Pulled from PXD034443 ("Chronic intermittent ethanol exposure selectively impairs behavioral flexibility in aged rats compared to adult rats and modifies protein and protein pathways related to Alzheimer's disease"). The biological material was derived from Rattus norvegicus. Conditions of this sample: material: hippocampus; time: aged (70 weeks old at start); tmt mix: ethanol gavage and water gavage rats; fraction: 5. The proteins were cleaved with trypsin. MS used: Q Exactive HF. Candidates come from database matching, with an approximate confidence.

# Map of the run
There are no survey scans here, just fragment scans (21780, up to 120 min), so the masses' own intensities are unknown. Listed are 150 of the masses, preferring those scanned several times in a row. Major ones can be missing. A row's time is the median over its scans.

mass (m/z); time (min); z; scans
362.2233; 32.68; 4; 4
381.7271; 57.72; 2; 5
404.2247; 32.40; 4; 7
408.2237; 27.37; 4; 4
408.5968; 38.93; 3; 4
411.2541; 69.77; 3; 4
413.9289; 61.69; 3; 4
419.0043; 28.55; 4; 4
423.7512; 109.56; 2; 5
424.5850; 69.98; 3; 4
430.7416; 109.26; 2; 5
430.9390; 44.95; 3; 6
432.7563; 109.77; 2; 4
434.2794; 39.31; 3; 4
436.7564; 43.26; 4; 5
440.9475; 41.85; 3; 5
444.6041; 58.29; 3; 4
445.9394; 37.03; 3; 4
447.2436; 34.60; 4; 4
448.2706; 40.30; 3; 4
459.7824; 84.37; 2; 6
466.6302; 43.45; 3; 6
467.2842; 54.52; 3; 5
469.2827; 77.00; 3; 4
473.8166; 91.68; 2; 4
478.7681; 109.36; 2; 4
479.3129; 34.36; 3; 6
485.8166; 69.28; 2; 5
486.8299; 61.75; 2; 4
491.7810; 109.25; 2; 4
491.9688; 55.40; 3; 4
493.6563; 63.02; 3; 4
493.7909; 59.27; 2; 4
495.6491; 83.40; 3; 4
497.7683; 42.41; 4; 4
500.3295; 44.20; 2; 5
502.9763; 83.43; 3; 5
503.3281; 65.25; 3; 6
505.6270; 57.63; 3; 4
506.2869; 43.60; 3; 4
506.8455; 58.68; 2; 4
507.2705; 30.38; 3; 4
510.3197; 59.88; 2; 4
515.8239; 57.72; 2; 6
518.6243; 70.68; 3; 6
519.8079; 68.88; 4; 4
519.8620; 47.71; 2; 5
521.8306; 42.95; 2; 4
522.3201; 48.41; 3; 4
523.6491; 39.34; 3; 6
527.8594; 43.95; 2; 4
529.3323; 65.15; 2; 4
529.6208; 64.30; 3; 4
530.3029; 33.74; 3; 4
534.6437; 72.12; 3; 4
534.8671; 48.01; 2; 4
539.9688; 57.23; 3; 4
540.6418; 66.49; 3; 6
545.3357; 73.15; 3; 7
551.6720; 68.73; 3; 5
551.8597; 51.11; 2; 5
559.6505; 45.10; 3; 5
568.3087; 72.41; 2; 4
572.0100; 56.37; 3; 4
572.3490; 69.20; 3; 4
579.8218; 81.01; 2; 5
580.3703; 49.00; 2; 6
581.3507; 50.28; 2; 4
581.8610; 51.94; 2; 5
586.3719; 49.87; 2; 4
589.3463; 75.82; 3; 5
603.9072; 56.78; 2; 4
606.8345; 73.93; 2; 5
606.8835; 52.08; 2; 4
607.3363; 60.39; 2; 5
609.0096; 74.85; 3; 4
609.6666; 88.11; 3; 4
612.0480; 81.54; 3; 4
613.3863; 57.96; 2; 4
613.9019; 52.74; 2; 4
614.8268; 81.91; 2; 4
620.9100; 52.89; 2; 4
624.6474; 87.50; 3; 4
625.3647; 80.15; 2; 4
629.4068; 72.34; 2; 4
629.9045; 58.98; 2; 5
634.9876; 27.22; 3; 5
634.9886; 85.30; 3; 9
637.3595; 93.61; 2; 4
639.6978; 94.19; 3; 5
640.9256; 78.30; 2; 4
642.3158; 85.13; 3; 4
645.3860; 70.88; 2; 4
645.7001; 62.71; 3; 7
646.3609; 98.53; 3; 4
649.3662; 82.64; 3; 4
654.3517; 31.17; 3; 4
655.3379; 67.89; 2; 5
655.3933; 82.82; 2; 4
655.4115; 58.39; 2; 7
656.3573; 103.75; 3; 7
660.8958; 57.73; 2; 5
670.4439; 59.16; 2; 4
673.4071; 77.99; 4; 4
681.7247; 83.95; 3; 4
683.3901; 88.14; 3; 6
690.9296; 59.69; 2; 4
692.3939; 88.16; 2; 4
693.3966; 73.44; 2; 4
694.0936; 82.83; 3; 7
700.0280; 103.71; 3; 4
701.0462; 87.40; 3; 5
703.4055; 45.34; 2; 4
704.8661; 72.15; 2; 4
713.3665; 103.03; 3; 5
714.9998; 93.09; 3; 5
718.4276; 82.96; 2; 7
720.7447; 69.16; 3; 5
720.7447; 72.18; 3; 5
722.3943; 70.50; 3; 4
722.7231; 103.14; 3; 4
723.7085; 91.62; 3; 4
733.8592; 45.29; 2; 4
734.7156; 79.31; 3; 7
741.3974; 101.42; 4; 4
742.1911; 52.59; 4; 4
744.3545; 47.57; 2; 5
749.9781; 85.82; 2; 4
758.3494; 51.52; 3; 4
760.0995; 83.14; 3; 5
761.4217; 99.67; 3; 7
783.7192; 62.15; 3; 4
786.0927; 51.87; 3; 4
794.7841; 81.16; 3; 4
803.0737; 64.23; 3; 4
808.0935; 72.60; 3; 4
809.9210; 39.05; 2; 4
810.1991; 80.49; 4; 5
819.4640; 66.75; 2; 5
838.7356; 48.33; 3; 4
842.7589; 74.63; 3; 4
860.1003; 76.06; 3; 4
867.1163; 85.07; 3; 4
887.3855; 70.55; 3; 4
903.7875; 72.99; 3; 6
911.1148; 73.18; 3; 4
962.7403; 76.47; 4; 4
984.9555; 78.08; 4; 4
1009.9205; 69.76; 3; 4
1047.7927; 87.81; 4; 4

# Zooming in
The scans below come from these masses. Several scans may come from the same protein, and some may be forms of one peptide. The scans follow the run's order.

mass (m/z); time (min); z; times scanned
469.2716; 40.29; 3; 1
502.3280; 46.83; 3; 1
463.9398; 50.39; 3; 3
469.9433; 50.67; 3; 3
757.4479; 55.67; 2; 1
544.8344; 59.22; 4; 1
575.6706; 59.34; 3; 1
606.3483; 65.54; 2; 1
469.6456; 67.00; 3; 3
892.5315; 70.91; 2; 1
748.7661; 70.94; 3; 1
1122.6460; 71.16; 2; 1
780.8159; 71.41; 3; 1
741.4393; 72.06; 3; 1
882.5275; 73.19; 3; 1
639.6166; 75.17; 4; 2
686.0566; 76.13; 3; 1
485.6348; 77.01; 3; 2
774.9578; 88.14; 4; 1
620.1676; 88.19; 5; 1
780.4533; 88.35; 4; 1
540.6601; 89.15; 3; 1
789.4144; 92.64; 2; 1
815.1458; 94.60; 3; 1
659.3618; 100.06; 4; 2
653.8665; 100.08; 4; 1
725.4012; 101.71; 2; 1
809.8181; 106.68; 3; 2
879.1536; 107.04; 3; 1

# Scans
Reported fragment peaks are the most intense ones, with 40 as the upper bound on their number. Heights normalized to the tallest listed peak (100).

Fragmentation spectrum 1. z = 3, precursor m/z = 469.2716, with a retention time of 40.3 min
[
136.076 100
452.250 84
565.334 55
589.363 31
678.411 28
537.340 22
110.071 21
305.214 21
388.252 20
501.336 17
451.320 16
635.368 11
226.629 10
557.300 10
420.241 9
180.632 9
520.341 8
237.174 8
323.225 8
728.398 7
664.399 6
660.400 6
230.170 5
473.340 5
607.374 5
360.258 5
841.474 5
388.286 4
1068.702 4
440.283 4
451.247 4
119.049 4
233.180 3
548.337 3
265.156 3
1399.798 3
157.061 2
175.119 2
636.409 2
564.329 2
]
Ion assignments: y1 +K[TMTpro] at 451.320; y2 +S[Dehydrated] at 520.341; y3 +S at 607.374; y4 +A at 678.411; y5 +Y at 841.474; b1 +[TMTpro]-M[Oxidation] at 452.250; b2 +I at 565.334; b3 +Y at 728.398; y3-H2O at 589.363; y4-H2O at 660.400; b2-CH4SO at 501.336; b3-CH4SO at 664.399; a2 at 537.340; int. SS[Dehydrated] at 157.061; Y immonium at 136.076; whole tag at 305.214
Proposed peptides:
1) [TMTpro]-M[Oxidation]IYASS[Dehydrated]K[TMTpro] (prob. 80%)
2) [TMTpro]-M[Oxidation]IYAS[Dehydrated]SK[TMTpro] (prob. 10%)
Protein: Cofilin-1 (Cfl1, P45592) (or a close relative)

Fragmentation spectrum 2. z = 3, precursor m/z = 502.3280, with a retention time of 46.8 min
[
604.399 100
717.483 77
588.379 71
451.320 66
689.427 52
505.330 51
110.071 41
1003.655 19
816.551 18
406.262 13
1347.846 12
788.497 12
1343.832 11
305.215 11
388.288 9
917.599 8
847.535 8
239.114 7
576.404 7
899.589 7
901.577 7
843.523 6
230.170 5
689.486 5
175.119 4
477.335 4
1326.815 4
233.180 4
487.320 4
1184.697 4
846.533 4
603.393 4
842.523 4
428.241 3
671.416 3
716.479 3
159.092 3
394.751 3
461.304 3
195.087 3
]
Ion assignments: y1 +K[TMTpro] at 451.320; y2 +H at 588.379; y3 +T at 689.427; y4 +V at 788.497; y4 2+ at 394.751; y5 +L at 901.577; b1 +[TMTpro]-T at 406.262; b2 +V at 505.330; b3 +V at 604.399; b4 +L at 717.483; b5 +V at 816.551; b6 +T at 917.599; y3-H2O at 671.416; b2-H2O at 487.320; b6-H2O at 899.589; a2 at 477.335; a3 at 576.404; a4 at 689.486; int. TH at 239.114; H immonium at 110.071; whole tag at 305.215
Proposed peptides:
1) [TMTpro]-TVVLVTHK[TMTpro] (prob. 99%)
Protein: ATP-binding cassette sub-family C member 8 (Abcc8, Q09429) (or a close relative)

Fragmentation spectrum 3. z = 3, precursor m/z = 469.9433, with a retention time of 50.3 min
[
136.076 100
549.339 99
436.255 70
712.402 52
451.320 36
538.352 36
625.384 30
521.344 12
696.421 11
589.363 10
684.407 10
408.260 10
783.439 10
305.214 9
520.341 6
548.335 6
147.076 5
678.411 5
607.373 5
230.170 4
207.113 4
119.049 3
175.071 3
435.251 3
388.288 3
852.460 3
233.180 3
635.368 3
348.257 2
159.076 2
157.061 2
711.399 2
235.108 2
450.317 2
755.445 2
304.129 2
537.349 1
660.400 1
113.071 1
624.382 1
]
Ion assignments: y1 +K[TMTpro] at 451.320; y2 +S at 538.352; y3 +S at 625.384; y4 +A at 696.421; b1 +[TMTpro]-M at 436.255; b2 +I at 549.339; b3 +Y at 712.402; b4 +A at 783.439; y2-H2O at 520.341; y3-H2O at 607.373; y4-H2O at 678.411; b5-H2O at 852.460; a1 at 408.260; a2 at 521.344; a3 at 684.407; a4 at 755.445; int. SS-CO at 147.076; int. SS-H2O at 157.061; int. AS at 159.076; int. SS at 175.071; int. YA-CO at 207.113; int. YA at 235.108; Y immonium at 136.076; whole tag at 305.214
Proposed peptides:
1) [TMTpro]-MIYASSK[TMTpro] (prob. 99%)
Protein: Cofilin-1 (Cfl1, P45592) (or a close relative)

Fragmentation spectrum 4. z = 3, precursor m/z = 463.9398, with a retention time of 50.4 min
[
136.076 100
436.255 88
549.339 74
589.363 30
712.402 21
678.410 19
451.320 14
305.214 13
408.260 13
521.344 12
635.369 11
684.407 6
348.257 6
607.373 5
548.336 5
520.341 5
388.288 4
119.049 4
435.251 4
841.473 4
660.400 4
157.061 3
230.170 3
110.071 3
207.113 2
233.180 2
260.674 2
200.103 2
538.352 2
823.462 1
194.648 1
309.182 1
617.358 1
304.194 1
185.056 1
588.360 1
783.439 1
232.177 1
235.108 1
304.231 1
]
Ion assignments: y1 +K[TMTpro] at 451.320; y2 +S[Dehydrated] at 520.341; y2 2+ at 260.674; y3 +S at 607.373; y3 2+ at 304.194; y4 +A at 678.410; y5 +Y at 841.473; b1 +[TMTpro]-M at 436.255; b2 +I at 549.339; b3 +Y at 712.402; b4 +A at 783.439; y3-H2O at 589.363; y4-H2O at 660.400; y5-H2O at 823.462; a1 at 408.260; a2 at 521.344; a3 at 684.407; int. SS[Dehydrated] at 157.061; int. YA-CO at 207.113; int. YA at 235.108; Y immonium at 136.076; whole tag at 305.214
Proposed peptides:
1) [TMTpro]-MIYASS[Dehydrated]K[TMTpro] (prob. 50%)
2) [TMTpro]-MIYAS[Dehydrated]SK[TMTpro] (prob. 40%)
Protein: Cofilin-1 (Cfl1, P45592) (or a close relative)

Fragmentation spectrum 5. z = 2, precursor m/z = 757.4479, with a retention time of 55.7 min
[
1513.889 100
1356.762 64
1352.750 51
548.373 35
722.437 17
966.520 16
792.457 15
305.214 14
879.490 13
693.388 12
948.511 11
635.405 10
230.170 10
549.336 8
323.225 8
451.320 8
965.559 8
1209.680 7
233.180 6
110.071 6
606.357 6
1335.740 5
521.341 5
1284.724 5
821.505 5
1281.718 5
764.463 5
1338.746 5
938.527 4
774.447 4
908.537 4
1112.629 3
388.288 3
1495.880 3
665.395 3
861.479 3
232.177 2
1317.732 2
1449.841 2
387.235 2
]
Ion assignments: y1 +K[TMTpro] at 451.320; y2 +P at 548.373; y3 +S at 635.405; y4 +S at 722.437; y5 +V at 821.505; y6 +S at 908.537; y7 +G at 965.559; y8 +F at 1112.629; b2 +[TMTpro]-PF at 549.336; b3 +G at 606.357; b4 +S at 693.388; b5 +V at 792.457; b6 +S at 879.490; b7 +S at 966.520; b5-H2O at 774.447; b6-H2O at 861.479; b7-H2O at 948.511; a2 at 521.341; a4 at 665.395; a5 at 764.463; a7 at 938.527; parent at 1513.889; whole tag at 305.214
Proposed peptides:
1) [TMTpro]-PFGSVSSPK[TMTpro] (prob. 99%)
Protein: PDZ and LIM domain protein 5 (Pdlim5, Q62920)

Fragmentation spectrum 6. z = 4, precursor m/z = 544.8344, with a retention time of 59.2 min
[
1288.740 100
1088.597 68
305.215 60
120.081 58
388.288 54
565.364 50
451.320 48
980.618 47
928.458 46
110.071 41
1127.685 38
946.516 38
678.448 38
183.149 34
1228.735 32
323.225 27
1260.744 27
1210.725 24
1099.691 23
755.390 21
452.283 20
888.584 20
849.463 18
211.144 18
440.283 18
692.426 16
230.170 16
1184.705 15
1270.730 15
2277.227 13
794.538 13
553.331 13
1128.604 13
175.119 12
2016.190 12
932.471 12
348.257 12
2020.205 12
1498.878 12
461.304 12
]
Ion assignments: y1 +K[TMTpro] at 451.320; y2 +N at 565.364; y3 +I at 678.448; y5 +PI at 888.584; b1 +[TMTpro]-F at 452.283; b2 +T at 553.331; b4 +SD at 755.390; b6 +TK[TMTpro] at 1288.740; b8 +PI at 1498.878; b6-H2O at 1270.730; a6 at 1260.744; F immonium at 120.081; whole tag at 305.215
Proposed peptides:
1) [TMTpro]-FTSDTK[TMTpro]PIINK[TMTpro] (prob. 99%)
Protein: Nuclear pore complex protein Nup93 (Nup93, Q66HC5)

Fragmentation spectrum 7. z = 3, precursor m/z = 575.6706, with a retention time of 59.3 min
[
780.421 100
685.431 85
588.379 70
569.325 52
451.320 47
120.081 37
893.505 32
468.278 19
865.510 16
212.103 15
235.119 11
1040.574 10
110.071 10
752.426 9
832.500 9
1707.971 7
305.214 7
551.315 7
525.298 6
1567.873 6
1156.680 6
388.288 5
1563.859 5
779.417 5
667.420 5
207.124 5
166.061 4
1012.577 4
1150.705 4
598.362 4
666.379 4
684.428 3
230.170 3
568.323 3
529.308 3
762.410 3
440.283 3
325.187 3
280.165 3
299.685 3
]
Ion assignments: y1 +K[TMTpro] at 451.320; y2 +H at 588.379; y3 +P at 685.431; y4 +F at 832.500; y7 +PNI at 1156.680; b1 +[TMTpro]-Y at 468.278; b2 +T at 569.325; b3 +P at 666.379; b4 +N at 780.421; b5 +I at 893.505; b6 +F at 1040.574; y3-H2O at 667.420; b2-H2O at 551.315; b4-H2O at 762.410; a1 at 440.283; a4 at 752.426; a5 at 865.510; a6 at 1012.577; int. PH-CO at 207.124; int. PN at 212.103; int. PH at 235.119; int. PNI at 325.187; H immonium at 110.071; F immonium at 120.081; whole tag at 305.214
Proposed peptides:
1) [TMTpro]-YTPNIFPHK[TMTpro] (prob. 99%)
Protein: inorganic diphosphatase (Ppa2, D4A830)

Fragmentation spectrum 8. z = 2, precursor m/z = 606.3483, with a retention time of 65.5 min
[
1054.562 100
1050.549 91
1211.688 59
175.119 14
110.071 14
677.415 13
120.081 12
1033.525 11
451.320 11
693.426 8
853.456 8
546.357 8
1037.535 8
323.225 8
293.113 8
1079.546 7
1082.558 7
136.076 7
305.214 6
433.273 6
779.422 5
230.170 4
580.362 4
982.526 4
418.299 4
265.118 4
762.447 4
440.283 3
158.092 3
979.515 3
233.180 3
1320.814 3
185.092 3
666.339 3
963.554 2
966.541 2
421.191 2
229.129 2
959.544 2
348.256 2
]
Ion assignments: y1 +R at 175.119; y5 at 666.339; y6 +L at 779.422; b1 +[TMTpro]-Q at 433.273; b2 +L at 546.357; b3 +F at 693.426; b4 +C[Carbamidomethyl] at 853.456; b5 +L at 966.541; y1-NH3 at 158.092; y2-NH3 at 229.129; parent at 1211.688; F immonium at 120.081; whole tag at 305.214
Proposed peptides:
1) [TMTpro]-QLFC[Carbamidomethyl]LAR (prob. 99%)
Protein: ATP-binding cassette sub-family C member 8 (Abcc8, Q09429) (or a close relative)

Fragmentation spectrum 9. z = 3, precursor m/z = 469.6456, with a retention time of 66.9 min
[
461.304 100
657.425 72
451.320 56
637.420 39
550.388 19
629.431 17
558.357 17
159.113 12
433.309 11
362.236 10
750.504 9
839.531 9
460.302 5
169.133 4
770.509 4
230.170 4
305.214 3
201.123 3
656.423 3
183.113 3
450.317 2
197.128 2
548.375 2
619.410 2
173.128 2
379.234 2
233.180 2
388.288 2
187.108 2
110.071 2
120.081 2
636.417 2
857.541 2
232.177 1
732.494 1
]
Ion assignments: y1 +K[TMTpro] at 451.320; y2 +V at 550.388; y3 +S at 637.420; y4 +I at 750.504; b1 +[TMTpro]-G at 362.236; b2 +V at 461.304; b3 +P at 558.357; b4 +V at 657.425; b5 +I at 770.509; b6 +S at 857.541; y3-H2O at 619.410; y4-H2O at 732.494; b6-H2O at 839.531; a2 at 433.309; a4 at 629.431; int. SV-CO at 159.113; int. VP-CO at 169.133; int. IS-CO at 173.128; int. IS-H2O at 183.113; int. SV at 187.108; int. VP at 197.128; int. IS at 201.123; whole tag at 305.214
Proposed peptides:
1) [TMTpro]-GVPVISVK[TMTpro] (prob. 99%)
Protein: Scaffold attachment factor B1 (Safb, O88453)

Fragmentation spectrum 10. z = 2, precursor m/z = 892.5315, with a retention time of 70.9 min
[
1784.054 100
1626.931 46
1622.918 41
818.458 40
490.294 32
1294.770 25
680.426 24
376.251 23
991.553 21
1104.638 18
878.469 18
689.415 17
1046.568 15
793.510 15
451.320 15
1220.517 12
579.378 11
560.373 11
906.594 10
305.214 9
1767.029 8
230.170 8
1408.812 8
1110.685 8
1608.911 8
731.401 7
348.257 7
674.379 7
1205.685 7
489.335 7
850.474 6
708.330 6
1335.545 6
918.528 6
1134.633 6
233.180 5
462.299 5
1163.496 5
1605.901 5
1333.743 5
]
Ion assignments: y1 +K[TMTpro] at 451.320; y2 +Q at 579.378; y3 +T at 680.426; y4 +L at 793.510; y5 +L at 906.594; y7 +GF at 1110.685; y9 +PS at 1294.770; y10 +N at 1408.812; b1 +[TMTpro]-A at 376.251; b2 +N at 490.294; b4 +PS at 674.379; b5 +G at 731.401; b6 +F at 878.469; b7 +L at 991.553; b8 +L at 1104.638; b9 +T at 1205.685; b10 +Q at 1333.743; a1 at 348.257; a2 at 462.299; a6 at 850.474; parent at 1784.054; whole tag at 305.214
Proposed peptides:
1) [TMTpro]-ANPSGFLLTQK[TMTpro] (prob. 99%)
Protein: Inositol polyphosphate 5-phosphatase K (Inpp5k, Q5XIU8)

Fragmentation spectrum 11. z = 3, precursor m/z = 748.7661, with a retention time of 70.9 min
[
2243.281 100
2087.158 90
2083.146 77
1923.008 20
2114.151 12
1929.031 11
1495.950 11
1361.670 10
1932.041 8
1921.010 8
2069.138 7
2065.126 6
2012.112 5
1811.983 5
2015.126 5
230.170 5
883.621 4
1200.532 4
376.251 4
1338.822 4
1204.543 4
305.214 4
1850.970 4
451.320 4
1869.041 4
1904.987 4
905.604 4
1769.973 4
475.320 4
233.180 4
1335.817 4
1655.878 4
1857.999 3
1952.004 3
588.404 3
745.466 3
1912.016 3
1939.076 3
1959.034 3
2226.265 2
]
Ion assignments: y1 +K[TMTpro] at 451.320; y2 +K[TMTpro] at 883.621; y9 at 1769.973; y10 +V at 1869.041; b1 +[TMTpro]-A at 376.251; b2 +V at 475.320; b3 +L at 588.404; b9 at 1361.670; whole tag at 305.214
Proposed peptides:
1) [TMTpro]-AVLFC[Carbamidomethyl]LSEDK[TMTpro]K[TMTpro], carrying a sodium ion in place of a proton (+21.982 Da) at an undetermined site (prob. 40%)
Protein: Cofilin-1 (Cfl1, P45592), if the peptide is right

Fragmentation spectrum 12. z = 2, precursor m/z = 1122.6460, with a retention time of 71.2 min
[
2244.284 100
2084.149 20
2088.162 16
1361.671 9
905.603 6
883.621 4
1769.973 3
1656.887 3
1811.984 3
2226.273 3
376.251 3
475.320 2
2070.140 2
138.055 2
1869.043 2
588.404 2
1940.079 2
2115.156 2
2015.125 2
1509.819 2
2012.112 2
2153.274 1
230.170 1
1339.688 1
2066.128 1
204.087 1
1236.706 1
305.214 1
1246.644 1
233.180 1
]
Ion assignments: y2 +K[TMTpro]K[TMTpro] at 883.621; y5 +SE[Cation:Na]D at 1236.706; y7 +C[Carbamidomethyl]L at 1509.819; y8 +F at 1656.887; y9 +L at 1769.973; y10 +V at 1869.043; b1 +[TMTpro]-A at 376.251; b2 +V at 475.320; b3 +L at 588.404; b8 at 1246.644; b9 +D at 1361.671; parent at 2244.284; whole tag at 305.214
Proposed peptides:
1) [TMTpro]-AVLFC[Carbamidomethyl]LSEDK[TMTpro]K[TMTpro] plus a sodium ion in place of a proton (+21.982 Da), site not determined (prob. 90%)
Protein: Cofilin-1 (Cfl1, P45592)

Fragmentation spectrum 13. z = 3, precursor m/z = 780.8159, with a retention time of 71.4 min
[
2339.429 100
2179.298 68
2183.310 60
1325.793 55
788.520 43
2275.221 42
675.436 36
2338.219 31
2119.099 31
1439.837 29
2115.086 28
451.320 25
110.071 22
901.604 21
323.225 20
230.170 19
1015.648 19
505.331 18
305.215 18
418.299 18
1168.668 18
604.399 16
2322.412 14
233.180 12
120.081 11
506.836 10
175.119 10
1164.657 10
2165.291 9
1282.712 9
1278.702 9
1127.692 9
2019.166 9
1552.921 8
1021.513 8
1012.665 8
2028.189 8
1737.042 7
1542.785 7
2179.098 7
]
Ion assignments: y1 +K[TMTpro] at 451.320; y3 +K[TMTpro]E at 1012.665; y3 2+ at 506.836; y4 +D at 1127.692; y6 +PT at 1325.793; y7 +N at 1439.837; y8 +I at 1552.921; y10 +AL at 1737.042; b1 +[TMTpro]-L at 418.299; b2 +S at 505.331; b3 +V at 604.399; b4 +A at 675.436; b5 +L at 788.520; b6 +I at 901.604; b7 +N at 1015.648; whole tag at 305.215
Proposed peptides:
1) [TMTpro]-LSVALINPTDK[TMTpro]EK[TMTpro] (prob. 99%)
Protein: Protein 4.2 (Epb42, A6HPL9)

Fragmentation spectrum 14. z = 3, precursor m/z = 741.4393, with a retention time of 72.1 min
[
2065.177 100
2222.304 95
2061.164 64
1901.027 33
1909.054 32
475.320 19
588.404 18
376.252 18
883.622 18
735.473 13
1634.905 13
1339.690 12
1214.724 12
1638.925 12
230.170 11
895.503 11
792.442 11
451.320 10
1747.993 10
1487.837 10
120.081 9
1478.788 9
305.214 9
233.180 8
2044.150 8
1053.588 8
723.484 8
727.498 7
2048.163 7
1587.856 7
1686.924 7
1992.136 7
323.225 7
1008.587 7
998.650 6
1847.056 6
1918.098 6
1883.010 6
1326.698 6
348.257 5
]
Relative to scan 12, the neutral mass is about 21.98 Da lighter. The peaks in common include that scan's b1, b2, b3 and y2. Shifted by that mass: scan 12's b9 to 1339.690, y5 to 1214.724, y7 to 1487.837, y8 to 1634.905, y9 to 1747.993.
Ion assignments: y1 +K[TMTpro] at 451.320; y2 +K[TMTpro] at 883.622; y3 +D at 998.650; y5 +SE at 1214.724; y7 +C[Carbamidomethyl]L at 1487.837; y8 +F at 1634.905; y9 +L at 1747.993; y10 +V at 1847.056; b1 +[TMTpro]-A at 376.252; b2 +V at 475.320; b3 +L at 588.404; b4 +F at 735.473; b5 +C[Carbamidomethyl] at 895.503; b6 +L at 1008.587; b9 +SED at 1339.690; a1 at 348.257; parent at 2222.304; F immonium at 120.081; whole tag at 305.214
Proposed peptides:
1) [TMTpro]-AVLFC[Carbamidomethyl]LSEDK[TMTpro]K[TMTpro] (prob. 99%)
Protein: Cofilin-1 (Cfl1, P45592)

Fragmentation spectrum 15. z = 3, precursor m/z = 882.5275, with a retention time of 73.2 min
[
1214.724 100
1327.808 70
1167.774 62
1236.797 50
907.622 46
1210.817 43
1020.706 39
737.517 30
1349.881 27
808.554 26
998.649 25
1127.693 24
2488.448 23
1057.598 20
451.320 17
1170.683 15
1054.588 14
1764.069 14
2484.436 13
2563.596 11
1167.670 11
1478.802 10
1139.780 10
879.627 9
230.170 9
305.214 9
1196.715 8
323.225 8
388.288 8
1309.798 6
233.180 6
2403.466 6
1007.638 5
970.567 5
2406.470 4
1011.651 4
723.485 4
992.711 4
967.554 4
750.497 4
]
Compared with scan 14, the neutral mass is about 423.26 Da heavier. Recurring here: that scan's y1, y3 and y5.
Ion assignments: y1 +K[TMTpro] at 451.320; y3 +DK[TMTpro] at 998.649; y4 +E at 1127.693; y5 +S at 1214.724; y6 +L at 1327.808; y7 +C[Trioxidation] at 1478.802; b1 +[TMTpro]-K[TMTpro] at 737.517; b2 +A at 808.554; b3 +V at 907.622; b4 +L at 1020.706; b5 +F at 1167.774; y5-H2O at 1196.715; y6-H2O at 1309.798; a3 at 879.627; a4 at 992.711; a5 at 1139.780; whole tag at 305.214
Proposed peptides:
1) [TMTpro]-K[TMTpro]AVLFC[Trioxidation]LSEDK[TMTpro]K[TMTpro] (prob. 90%)
Protein: Cofilin-1 (Cfl1, P45592)

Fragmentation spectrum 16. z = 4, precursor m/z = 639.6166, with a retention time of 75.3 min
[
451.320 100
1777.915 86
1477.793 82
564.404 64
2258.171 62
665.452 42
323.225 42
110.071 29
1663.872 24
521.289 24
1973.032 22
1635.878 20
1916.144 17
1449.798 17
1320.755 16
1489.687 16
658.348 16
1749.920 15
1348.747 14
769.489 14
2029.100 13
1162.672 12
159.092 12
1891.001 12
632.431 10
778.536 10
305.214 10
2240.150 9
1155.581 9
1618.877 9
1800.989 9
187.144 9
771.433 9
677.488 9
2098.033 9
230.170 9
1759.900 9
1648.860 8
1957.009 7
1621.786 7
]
Ion assignments: no assignments
Proposed peptides: unidentified

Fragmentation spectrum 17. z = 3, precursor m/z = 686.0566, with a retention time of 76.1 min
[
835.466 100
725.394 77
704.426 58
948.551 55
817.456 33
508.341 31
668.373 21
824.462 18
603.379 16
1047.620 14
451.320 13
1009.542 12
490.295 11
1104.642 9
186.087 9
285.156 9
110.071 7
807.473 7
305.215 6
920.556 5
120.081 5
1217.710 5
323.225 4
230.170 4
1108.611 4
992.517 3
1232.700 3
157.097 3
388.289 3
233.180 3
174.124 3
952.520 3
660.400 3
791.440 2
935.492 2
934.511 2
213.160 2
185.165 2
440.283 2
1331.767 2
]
Ion assignments: y1 +K[TMTpro] at 451.320; y2 +G at 508.341; y3 +C[Carbamidomethyl] at 668.373; y4 +G at 725.394; y5 +V at 824.462; y6 +Q at 952.520; y7 +G at 1009.542; y8 +V at 1108.611; b2 +[TMTpro]-GQ at 490.295; b3 +L at 603.379; b4 +T at 704.426; b5 +M at 835.466; b6 +I at 948.551; b7 +V at 1047.620; b8 +G at 1104.642; b9 +Q at 1232.700; b10 +V at 1331.767; y6-NH3 at 935.492; y7-NH3 at 992.517; b5-H2O at 817.456; a5 at 807.473; a6 at 920.556; int. VG at 157.097; int. IV-CO at 185.165; int. GQ at 186.087; int. IV at 213.160; int. VGQ at 285.156; whole tag at 305.215
Proposed peptides:
1) [TMTpro]-GQLTMIVGQVGC[Carbamidomethyl]GK[TMTpro] (prob. 99%)
Protein: ATP-binding cassette sub-family C member 8 (Abcc8, Q09429) (or a close relative)

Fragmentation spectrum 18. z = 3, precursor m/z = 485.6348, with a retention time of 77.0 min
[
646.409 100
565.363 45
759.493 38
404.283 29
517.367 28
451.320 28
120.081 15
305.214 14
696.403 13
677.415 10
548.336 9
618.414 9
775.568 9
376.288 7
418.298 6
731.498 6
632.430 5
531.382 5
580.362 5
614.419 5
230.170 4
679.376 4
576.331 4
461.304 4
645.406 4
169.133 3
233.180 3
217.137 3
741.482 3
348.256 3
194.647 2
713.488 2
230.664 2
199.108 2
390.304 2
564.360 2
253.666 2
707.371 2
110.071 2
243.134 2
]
Ion assignments: y1 +K[TMTpro] at 451.320; y2 +N at 565.363; y3 +M at 696.403; b1 +[TMTpro]-V at 404.283; b2 +L at 517.367; b3 +E at 646.409; b4 +L at 759.493; y2-NH3 at 548.336; y3-NH3 at 679.376; b4-H2O at 741.482; a1 at 376.288; a3 at 618.414; a4 at 731.498; int. LE at 243.134; whole tag at 305.214
Proposed peptides:
1) [TMTpro]-VLELMNK[TMTpro] (prob. 99%)
Protein: Nuclear pore complex protein Nup93 (Nup93, Q66HC5)

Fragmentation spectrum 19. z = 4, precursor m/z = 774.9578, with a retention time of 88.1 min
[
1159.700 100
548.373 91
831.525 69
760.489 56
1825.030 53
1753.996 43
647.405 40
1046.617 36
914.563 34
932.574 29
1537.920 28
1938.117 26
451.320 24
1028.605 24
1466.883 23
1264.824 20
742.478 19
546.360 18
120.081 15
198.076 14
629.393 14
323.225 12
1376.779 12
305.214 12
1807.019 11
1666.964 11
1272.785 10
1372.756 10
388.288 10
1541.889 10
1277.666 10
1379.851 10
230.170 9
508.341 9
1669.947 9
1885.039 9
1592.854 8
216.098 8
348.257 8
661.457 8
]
Ion assignments: y1 +K[TMTpro] at 451.320; y2 +P at 548.373; y3 +L at 661.457; y6 +K[TMTpro]GN at 1264.824; y7 +D at 1379.851; y8 +S at 1466.883; y9 +A at 1537.920; y10 +E at 1666.964; y11 +S at 1753.996; y12 +A at 1825.030; y13 +L at 1938.117; b2 +[TMTpro]-LQ at 546.360; b3 +T at 647.405; b4 +L at 760.489; b5 +A at 831.525; b6 +T at 932.574; b7 +N at 1046.617; b8 +L at 1159.700; b9 +L at 1272.785; y12-H2O at 1807.019; b3-H2O at 629.393; b4-H2O at 742.478; b6-H2O at 914.563; b7-H2O at 1028.605; b12-H2O at 1541.889; int. TN at 216.098; whole tag at 305.214
Proposed peptides:
1) [TMTpro]-LQTLATNLLASEASDK[TMTpro]GNLPK[TMTpro] (prob. 99%)
Protein: WD repeat-containing protein 7 (Wdr7, Q9ERH3)

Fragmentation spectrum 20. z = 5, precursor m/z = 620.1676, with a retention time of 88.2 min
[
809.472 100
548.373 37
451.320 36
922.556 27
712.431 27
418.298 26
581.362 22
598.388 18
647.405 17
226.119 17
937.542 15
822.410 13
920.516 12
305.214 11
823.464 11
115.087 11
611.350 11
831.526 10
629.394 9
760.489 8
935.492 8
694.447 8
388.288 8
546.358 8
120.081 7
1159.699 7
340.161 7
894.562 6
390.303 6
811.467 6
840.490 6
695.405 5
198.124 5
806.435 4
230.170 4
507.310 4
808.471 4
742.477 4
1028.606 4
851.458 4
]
The same neutral mass as scan 19, at another charge and at about the same time. Recurring here: scan 19's b2, b3, b4, b5, b8, y1 and y2.
Ion assignments: y1 +K[TMTpro] at 451.320; y2 +P at 548.373; b1 +[TMTpro]-L at 418.298; b2 +Q at 546.358; b3 +T at 647.405; b4 +L at 760.489; b5 +A at 831.526; b8 +TNL at 1159.699; b3-H2O at 629.394; b4-H2O at 742.477; b7-H2O at 1028.606; a1 at 390.303; whole tag at 305.214
Proposed peptides:
1) [TMTpro]-LQTLATNLLASEASDK[TMTpro]GNLPK[TMTpro] (prob. 90%)
Protein: WD repeat-containing protein 7 (Wdr7, Q9ERH3)

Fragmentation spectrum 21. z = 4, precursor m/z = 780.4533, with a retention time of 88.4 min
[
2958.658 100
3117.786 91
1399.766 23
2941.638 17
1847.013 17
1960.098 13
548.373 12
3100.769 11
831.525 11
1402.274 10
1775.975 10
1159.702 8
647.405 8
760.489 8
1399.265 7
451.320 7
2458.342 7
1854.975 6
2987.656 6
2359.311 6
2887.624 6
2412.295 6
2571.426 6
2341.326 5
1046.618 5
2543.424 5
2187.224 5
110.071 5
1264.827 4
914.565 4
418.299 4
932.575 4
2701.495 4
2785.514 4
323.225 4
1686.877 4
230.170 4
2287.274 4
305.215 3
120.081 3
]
Compared with scan 19, the neutral mass is about 21.98 Da heavier. Shared peaks include scan 19's b4, b5, b6, b7, b8, y1, y2 and y6. Shifted by that mass: that scan's y11 to 1775.975, y12 to 1847.013, y13 to 1960.098.
Ion assignments: y1 +K[TMTpro] at 451.320; y2 +P at 548.373; y6 at 1264.827; y11 at 1775.975; y12 +A at 1847.013; y13 +L at 1960.098; y15 +NL at 2187.224; y17 +AT at 2359.311; y20 +QTL at 2701.495; b1 +[TMTpro]-L at 418.299; b3 +QT at 647.405; b4 +L at 760.489; b5 +A at 831.525; b6 +T at 932.575; b7 +N at 1046.618; b8 +L at 1159.702; b15 at 1854.975; b16 +K[TMTpro] at 2287.274; b18 +GN at 2458.342; b19 +L at 2571.426; b6-H2O at 914.565; a19 at 2543.424; whole tag at 305.215
Proposed peptides:
1) [TMTpro]-LQTLATNLLASEASDK[TMTpro]GNLPK[TMTpro], carrying a sodium ion in place of a proton (+21.982 Da) at an undetermined site (prob. 90%)
Protein: WD repeat-containing protein 7 (Wdr7, Q9ERH3)

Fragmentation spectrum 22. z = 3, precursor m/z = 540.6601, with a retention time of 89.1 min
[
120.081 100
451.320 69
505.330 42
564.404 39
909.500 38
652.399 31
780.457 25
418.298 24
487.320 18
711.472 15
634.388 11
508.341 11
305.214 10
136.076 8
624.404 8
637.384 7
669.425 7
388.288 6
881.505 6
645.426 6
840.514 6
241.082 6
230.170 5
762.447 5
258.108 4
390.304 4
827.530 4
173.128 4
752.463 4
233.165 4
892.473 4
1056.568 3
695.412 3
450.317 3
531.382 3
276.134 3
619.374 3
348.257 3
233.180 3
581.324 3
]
Ion assignments: y1 +K[TMTpro] at 451.320; y2 +L at 564.404; y3 +F at 711.472; y4 +E at 840.514; b1 +[TMTpro]-L at 418.298; b2 +S at 505.330; b3 +F at 652.399; b4 +Q at 780.457; b5 +E at 909.500; b6 +F at 1056.568; b2-H2O at 487.320; b3-H2O at 634.388; b4-H2O at 762.447; b5-NH3 at 892.473; a1 at 390.304; a3 at 624.404; a4 at 752.463; a5 at 881.505; int. QE at 258.108; int. FQ at 276.134; F immonium at 120.081; whole tag at 305.214
Proposed peptides:
1) [TMTpro]-LSFQEFLK[TMTpro] (prob. 99%)
Protein: Follistatin-related protein 1 (Fstl1, Q62632)

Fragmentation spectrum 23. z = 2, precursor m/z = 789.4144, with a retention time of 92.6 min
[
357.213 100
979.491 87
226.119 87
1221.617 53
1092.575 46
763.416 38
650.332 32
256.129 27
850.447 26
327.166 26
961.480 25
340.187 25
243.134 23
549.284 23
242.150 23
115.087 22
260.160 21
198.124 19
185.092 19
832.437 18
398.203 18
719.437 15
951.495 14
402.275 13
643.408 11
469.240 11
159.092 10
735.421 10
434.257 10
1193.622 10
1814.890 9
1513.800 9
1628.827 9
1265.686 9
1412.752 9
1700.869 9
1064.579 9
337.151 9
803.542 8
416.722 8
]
Ion assignments: y2 +QL at 260.160; y3 +P at 357.213; b1 +[TMTpro]-E at 434.257; b2 +D at 549.284; b3 +T at 650.332; b4 +L at 763.416; b5 +S at 850.447; b6 +E at 979.491; b7 +L at 1092.575; b8 +E at 1221.617; y2-H2O at 242.150; y2-NH3 at 243.134; y3-NH3 at 340.187; b5-H2O at 832.437; b6-H2O at 961.480; a4 at 735.421; a6 at 951.495; a7 at 1064.579; a8 at 1193.622; int. PQ-CO at 198.124; int. PQ at 226.119
Proposed peptides:
1) [TMTpro]-EDTLSELEPQL (prob. 99%)
Protein: Inositol polyphosphate 5-phosphatase K (Inpp5k, Q5XIU8)

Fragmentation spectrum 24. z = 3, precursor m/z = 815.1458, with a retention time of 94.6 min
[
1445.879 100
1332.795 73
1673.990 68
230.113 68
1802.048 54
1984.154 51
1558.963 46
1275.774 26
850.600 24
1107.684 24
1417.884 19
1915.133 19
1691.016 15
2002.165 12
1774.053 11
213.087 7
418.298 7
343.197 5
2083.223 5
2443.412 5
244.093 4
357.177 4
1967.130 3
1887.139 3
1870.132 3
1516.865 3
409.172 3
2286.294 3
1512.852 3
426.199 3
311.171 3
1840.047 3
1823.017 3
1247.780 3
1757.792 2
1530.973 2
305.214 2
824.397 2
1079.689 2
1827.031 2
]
Ion assignments: y2 +PN at 230.113; y3 +I at 343.197; b1 +[TMTpro]-L at 418.298; b2 +K[TMTpro] at 850.600; b4 +PC[Carbamidomethyl] at 1107.684; b6 +PA at 1275.774; b7 +G at 1332.795; b8 +I at 1445.879; b9 +I at 1558.963; b10 +D at 1673.990; b11 +Q at 1802.048; b12 +L at 1915.133; b13 +S at 2002.165; y2-NH3 at 213.087; b13-H2O at 1984.154; b14-H2O at 2083.223; a4 at 1079.689; a6 at 1247.780; a8 at 1417.884; a9 at 1530.973; a11 at 1774.053; a12 at 1887.139; parent at 2443.412; int. DQ at 244.093; int. IDQ at 357.177; whole tag at 305.214
Proposed peptides:
1) [TMTpro]-LK[TMTpro]PC[Carbamidomethyl]PAGIIDQLSVIPN (prob. 99%)
Protein: WD repeat-containing protein 7 (Wdr7, Q9ERH3)

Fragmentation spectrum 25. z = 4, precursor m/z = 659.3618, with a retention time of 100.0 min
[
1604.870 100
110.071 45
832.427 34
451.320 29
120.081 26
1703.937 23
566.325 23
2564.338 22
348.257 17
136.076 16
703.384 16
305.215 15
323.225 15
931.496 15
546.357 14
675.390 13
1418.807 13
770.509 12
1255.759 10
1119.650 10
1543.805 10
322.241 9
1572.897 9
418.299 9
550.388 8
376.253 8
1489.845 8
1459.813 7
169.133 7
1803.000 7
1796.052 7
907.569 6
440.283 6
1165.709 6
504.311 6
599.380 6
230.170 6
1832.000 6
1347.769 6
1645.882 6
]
Ion assignments: y1 +K[TMTpro] at 451.320; y2 +V at 550.388; y10 at 1459.813; y11 +L at 1572.897; y12 +M at 1703.937; y13 +V at 1803.000; b2 +[TMTpro]-NF at 566.325; b3 +H at 703.384; b4 +E at 832.427; b5 +V at 931.496; a3 at 675.390; H immonium at 110.071; F immonium at 120.081; whole tag at 305.215
Proposed peptides:
1) [TMTpro]-NFHEVMLALTVLETC[Carbamidomethyl]VK[TMTpro], carrying a sodium ion in place of a proton (+21.982 Da) at an undetermined site (prob. 90%)
Protein: Target of myb1 homolog (Chicken), isoform CRA_a (Tom1, A6JY95)

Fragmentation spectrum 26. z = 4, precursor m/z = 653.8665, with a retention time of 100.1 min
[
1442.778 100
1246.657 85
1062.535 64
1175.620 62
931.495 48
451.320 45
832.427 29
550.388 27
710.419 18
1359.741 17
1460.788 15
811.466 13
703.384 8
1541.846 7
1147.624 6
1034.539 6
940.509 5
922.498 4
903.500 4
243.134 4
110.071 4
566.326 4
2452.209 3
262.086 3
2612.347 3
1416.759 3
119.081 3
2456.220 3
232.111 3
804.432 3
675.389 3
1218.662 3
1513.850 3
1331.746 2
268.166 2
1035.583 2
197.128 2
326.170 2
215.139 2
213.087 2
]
Compared with scan 25, this peptide measures about 21.98 Da lighter. Shared peaks include that scan's b2, b3, b4, b5, y1 and y2.
Ion assignments: y1 +K[TMTpro] at 451.320; y2 +V at 550.388; y3 +C[Carbamidomethyl] at 710.419; y4 +T at 811.466; y5 +E at 940.509; b2 +[TMTpro]-NF at 566.326; b3 +H at 703.384; b4 +E at 832.427; b5 +V at 931.495; b6 +M at 1062.535; b7 +L at 1175.620; b8 +A at 1246.657; b9 +L at 1359.741; b10 +T at 1460.788; y5-H2O at 922.498; y6-H2O at 1035.583; b10-H2O at 1442.778; b11-H2O at 1541.846; a3 at 675.389; a4 at 804.432; a5 at 903.500; a6 at 1034.539; a7 at 1147.624; a8 at 1218.662; a9 at 1331.746; int. LT-H2O at 197.128; int. LT at 215.139; int. LE at 243.134; int. TC[Carbamidomethyl] at 262.086; H immonium at 110.071
Proposed peptides:
1) [TMTpro]-NFHEVMLALTVLETC[Carbamidomethyl]VK[TMTpro] (prob. 99%)
Protein: Target of myb1 homolog (Chicken), isoform CRA_a (Tom1, A6JY95)

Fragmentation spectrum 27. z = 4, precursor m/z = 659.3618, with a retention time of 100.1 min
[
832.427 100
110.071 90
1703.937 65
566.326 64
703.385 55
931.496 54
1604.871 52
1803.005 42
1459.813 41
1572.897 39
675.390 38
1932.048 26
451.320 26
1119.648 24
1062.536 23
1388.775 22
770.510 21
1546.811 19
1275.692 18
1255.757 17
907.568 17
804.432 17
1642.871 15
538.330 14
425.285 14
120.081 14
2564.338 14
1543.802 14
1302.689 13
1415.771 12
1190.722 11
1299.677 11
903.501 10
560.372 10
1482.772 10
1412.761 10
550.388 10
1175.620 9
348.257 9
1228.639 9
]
Same precursor as scan 25 and at about the same time. The peaks in common include scan 25's b4, b5, y1, y2, y10, y11, y12 and y13.
Ion assignments: y1 +K[TMTpro] at 451.320; y2 +V at 550.388; y8 at 1275.692; y9 +L at 1388.775; y10 +A at 1459.813; y11 +L at 1572.897; y12 +M at 1703.937; y13 +V at 1803.005; y14 +E at 1932.048; b2 +[TMTpro]-NF at 566.326; b3 +H at 703.385; b4 +E at 832.427; b5 +V at 931.496; b6 +M at 1062.536; b7 +L at 1175.620; b8-H2O at 1228.639; a2 at 538.330; a3 at 675.390; a4 at 804.432; a5 at 903.501; H immonium at 110.071; F immonium at 120.081
Proposed peptides:
1) [TMTpro]-NFHEVMLALTVLETC[Carbamidomethyl]VK[TMTpro] with a sodium ion in place of a proton (+21.982 Da) (unlocalised) (prob. 90%)
Protein: Target of myb1 homolog (Chicken), isoform CRA_a (Tom1, A6JY95)

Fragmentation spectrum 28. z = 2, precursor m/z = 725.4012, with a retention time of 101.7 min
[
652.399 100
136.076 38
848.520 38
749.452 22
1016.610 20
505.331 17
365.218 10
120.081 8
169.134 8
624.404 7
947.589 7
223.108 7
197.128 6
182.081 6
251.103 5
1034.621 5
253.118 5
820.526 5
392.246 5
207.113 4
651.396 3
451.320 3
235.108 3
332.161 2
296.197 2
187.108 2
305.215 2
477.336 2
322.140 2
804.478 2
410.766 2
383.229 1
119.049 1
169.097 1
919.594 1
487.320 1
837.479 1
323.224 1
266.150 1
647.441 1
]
Ion assignments: y1 +Y at 182.081; y2 +A at 253.118; b1 +[TMTpro]-S at 392.246; b2 +L at 505.331; b3 +F at 652.399; b4 +P at 749.452; b5 +V at 848.520; b6 +V at 947.589; b7 +S at 1034.621; y2-H2O at 235.108; b2-H2O at 487.320; b7-H2O at 1016.610; a2 at 477.336; a3 at 624.404; a5 at 820.526; a6 at 919.594; int. VS-H2O at 169.097; int. PV-CO at 169.134; int. VS at 187.108; int. PV at 197.128; int. SY-CO at 223.108; int. SY at 251.103; int. PVV at 296.197; int. SYA at 322.140; int. PVVS at 383.229; F immonium at 120.081; Y immonium at 136.076; whole tag at 305.215
Proposed peptides:
1) [TMTpro]-SLFPVVSYAY (prob. 99%)
Protein: Spermidine synthase (Srm, M0RCX8)

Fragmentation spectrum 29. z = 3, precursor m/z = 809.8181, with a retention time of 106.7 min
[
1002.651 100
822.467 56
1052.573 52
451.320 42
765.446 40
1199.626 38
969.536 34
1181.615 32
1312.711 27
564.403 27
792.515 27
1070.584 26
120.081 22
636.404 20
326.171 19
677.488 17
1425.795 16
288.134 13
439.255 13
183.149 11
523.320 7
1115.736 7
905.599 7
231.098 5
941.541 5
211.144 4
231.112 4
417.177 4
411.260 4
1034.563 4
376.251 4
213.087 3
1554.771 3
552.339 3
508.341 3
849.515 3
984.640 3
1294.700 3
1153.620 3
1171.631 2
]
Ion assignments: y1 +K[TMTpro] at 451.320; y2 +I at 564.403; y3 +L at 677.488; y4 +D at 792.515; y5 +I at 905.599; y6 +P at 1002.651; y7 +L at 1115.736; b1 +[TMTpro]-A at 376.251; b2 +F at 523.320; b3 +L at 636.404; b4 +E at 765.446; b5 +G at 822.467; b6 +F at 969.536; b7 +T at 1070.584; b8 +E at 1199.626; b9 +L at 1312.711; b10 +L at 1425.795; y6-H2O at 984.640; b7-H2O at 1052.573; b8-H2O at 1181.615; b9-H2O at 1294.700; a6 at 941.541; a8 at 1171.631; int. LP-CO at 183.149; int. LP at 211.144; int. TE-H2O at 213.087; int. TE at 231.098; int. PID at 326.171; int. LPID at 439.255; int. PIDLI at 552.339; F immonium at 120.081
Proposed peptides:
1) [TMTpro]-AFLEGFTELLPIDLIK[TMTpro] (prob. 99%)
Protein: HECT-type E3 ubiquitin transferase (Nedd4l, F1LRN8)

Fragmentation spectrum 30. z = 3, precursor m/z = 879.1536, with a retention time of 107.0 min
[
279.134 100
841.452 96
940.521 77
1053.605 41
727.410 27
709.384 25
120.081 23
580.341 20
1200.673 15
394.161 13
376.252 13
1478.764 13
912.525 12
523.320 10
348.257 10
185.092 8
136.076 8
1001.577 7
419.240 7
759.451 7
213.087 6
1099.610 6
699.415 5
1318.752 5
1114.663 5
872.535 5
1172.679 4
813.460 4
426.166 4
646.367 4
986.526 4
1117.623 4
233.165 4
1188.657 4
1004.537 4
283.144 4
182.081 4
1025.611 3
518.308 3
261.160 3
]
Ion assignments: y3 +PFR at 419.240; y4 +V at 518.308; y5 +Q at 646.367; y6 +L at 759.451; y7 +I at 872.535; y8 +E at 1001.577; y9 +L at 1114.663; y11 +GF at 1318.752; b2 +[TMTpro]-QF at 580.341; b3 +E at 709.384; b6 +PPT at 1004.537; b7 +L at 1117.623; b8 +A at 1188.657; b6-H2O at 986.526; b7-H2O at 1099.610; F immonium at 120.081
Proposed peptides:
1) [TMTpro]-QFEPPTLAEGFLEILQVPFR (prob. 99%)
Protein: Polynucleotide kinase 3'-phosphatase (Pnkp, A0A0G2JUH4)

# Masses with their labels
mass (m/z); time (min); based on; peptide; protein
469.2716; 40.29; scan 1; [TMTpro]-M[Oxidation]IYASS[Dehydrated]K[TMTpro] (site uncertain); Cfl1 (or a close relative)
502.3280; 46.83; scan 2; [TMTpro]-TVVLVTHK[TMTpro]; Abcc8 (or a close relative)
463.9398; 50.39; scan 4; [TMTpro]-MIYASS[Dehydrated]K[TMTpro] (site uncertain); Cfl1 (or a close relative)
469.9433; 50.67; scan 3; [TMTpro]-MIYASSK[TMTpro]; Cfl1 (or a close relative)
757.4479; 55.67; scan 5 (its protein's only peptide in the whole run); [TMTpro]-PFGSVSSPK[TMTpro]; Pdlim5 (rests on one peptide)
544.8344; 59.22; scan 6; [TMTpro]-FTSDTK[TMTpro]PIINK[TMTpro]; Nup93
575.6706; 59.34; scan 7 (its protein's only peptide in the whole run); [TMTpro]-YTPNIFPHK[TMTpro]; Ppa2 (rests on one peptide)
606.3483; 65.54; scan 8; [TMTpro]-QLFC[Carbamidomethyl]LAR; Abcc8 (or a close relative)
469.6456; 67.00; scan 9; [TMTpro]-GVPVISVK[TMTpro]; Safb
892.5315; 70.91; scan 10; [TMTpro]-ANPSGFLLTQK[TMTpro]; Inpp5k
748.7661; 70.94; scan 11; [TMTpro]-AVLFC[Carbamidomethyl]LSEDK[TMTpro]K[TMTpro] and a sodium ion in place of a proton (+21.982 Da), position not fixed by the fragments (only a guess); Cfl1, if the peptide is right
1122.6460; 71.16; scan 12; [TMTpro]-AVLFC[Carbamidomethyl]LSEDK[TMTpro]K[TMTpro] plus a sodium ion in place of a proton (+21.982 Da), site not determined; Cfl1
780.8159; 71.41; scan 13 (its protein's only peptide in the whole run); [TMTpro]-LSVALINPTDK[TMTpro]EK[TMTpro]; Epb42 (rests on one peptide)
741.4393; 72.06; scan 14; [TMTpro]-AVLFC[Carbamidomethyl]LSEDK[TMTpro]K[TMTpro]; Cfl1
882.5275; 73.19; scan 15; [TMTpro]-K[TMTpro]AVLFC[Trioxidation]LSEDK[TMTpro]K[TMTpro]; Cfl1
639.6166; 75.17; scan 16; no label; -
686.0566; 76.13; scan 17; [TMTpro]-GQLTMIVGQVGC[Carbamidomethyl]GK[TMTpro]; Abcc8 (or a close relative)
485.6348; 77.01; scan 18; [TMTpro]-VLELMNK[TMTpro]; Nup93
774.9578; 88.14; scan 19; [TMTpro]-LQTLATNLLASEASDK[TMTpro]GNLPK[TMTpro]; Wdr7
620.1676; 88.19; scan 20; [TMTpro]-LQTLATNLLASEASDK[TMTpro]GNLPK[TMTpro]; Wdr7
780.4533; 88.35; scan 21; [TMTpro]-LQTLATNLLASEASDK[TMTpro]GNLPK[TMTpro] with a sodium ion in place of a proton (+21.982 Da) (unlocalised); Wdr7
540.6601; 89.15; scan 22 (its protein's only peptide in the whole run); [TMTpro]-LSFQEFLK[TMTpro]; Fstl1 (rests on one peptide)
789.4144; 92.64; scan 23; [TMTpro]-EDTLSELEPQL; Inpp5k
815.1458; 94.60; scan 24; [TMTpro]-LK[TMTpro]PC[Carbamidomethyl]PAGIIDQLSVIPN; Wdr7
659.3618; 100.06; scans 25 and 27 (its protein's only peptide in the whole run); [TMTpro]-NFHEVMLALTVLETC[Carbamidomethyl]VK[TMTpro] with a sodium ion in place of a proton (+21.982 Da) (unlocalised); Tom1 (rests on one peptide)
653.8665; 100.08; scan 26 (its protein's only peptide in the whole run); [TMTpro]-NFHEVMLALTVLETC[Carbamidomethyl]VK[TMTpro]; Tom1 (rests on one peptide)
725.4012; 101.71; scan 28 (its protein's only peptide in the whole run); [TMTpro]-SLFPVVSYAY; Srm (rests on one peptide)
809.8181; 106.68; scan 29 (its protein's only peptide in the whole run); [TMTpro]-AFLEGFTELLPIDLIK[TMTpro]; Nedd4l (rests on one peptide)
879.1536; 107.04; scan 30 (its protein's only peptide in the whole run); [TMTpro]-QFEPPTLAEGFLEILQVPFR; Pnkp (rests on one peptide)

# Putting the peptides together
- Scans 1, 3, 4, 12, 14 and 15: 3 peptides of Cofilin-1 (Cfl1, P45592). These scans cover residues 34-45 and 115-121 of its 166 residues. 1 of the peptides could also come from a close relative. Scan 11 may belong here too.
- Scans 2, 8 and 17: 3 peptides of ATP-binding cassette sub-family C member 8 (Abcc8, Q09429). These scans cover residues 706-719, 883-890 and 1488-1494 of its 1582 residues. Each could also come from a close relative.
- Scans 6 and 18: 2 peptides of Nuclear pore complex protein Nup93 (Nup93, Q66HC5). These scans cover residues 601-611 and 638-644 of its 819 residues.
- Scans 10 and 23: 2 peptides of Inositol polyphosphate 5-phosphatase K (Inpp5k, Q5XIU8). These scans cover residues 285-295 and 436-446 of its 446 residues.
- Scans 19, 20, 21 and 24: 2 peptides of WD repeat-containing protein 7 (Wdr7, Q9ERH3). These scans cover residues 386-402 and 648-668 of its 1488 residues.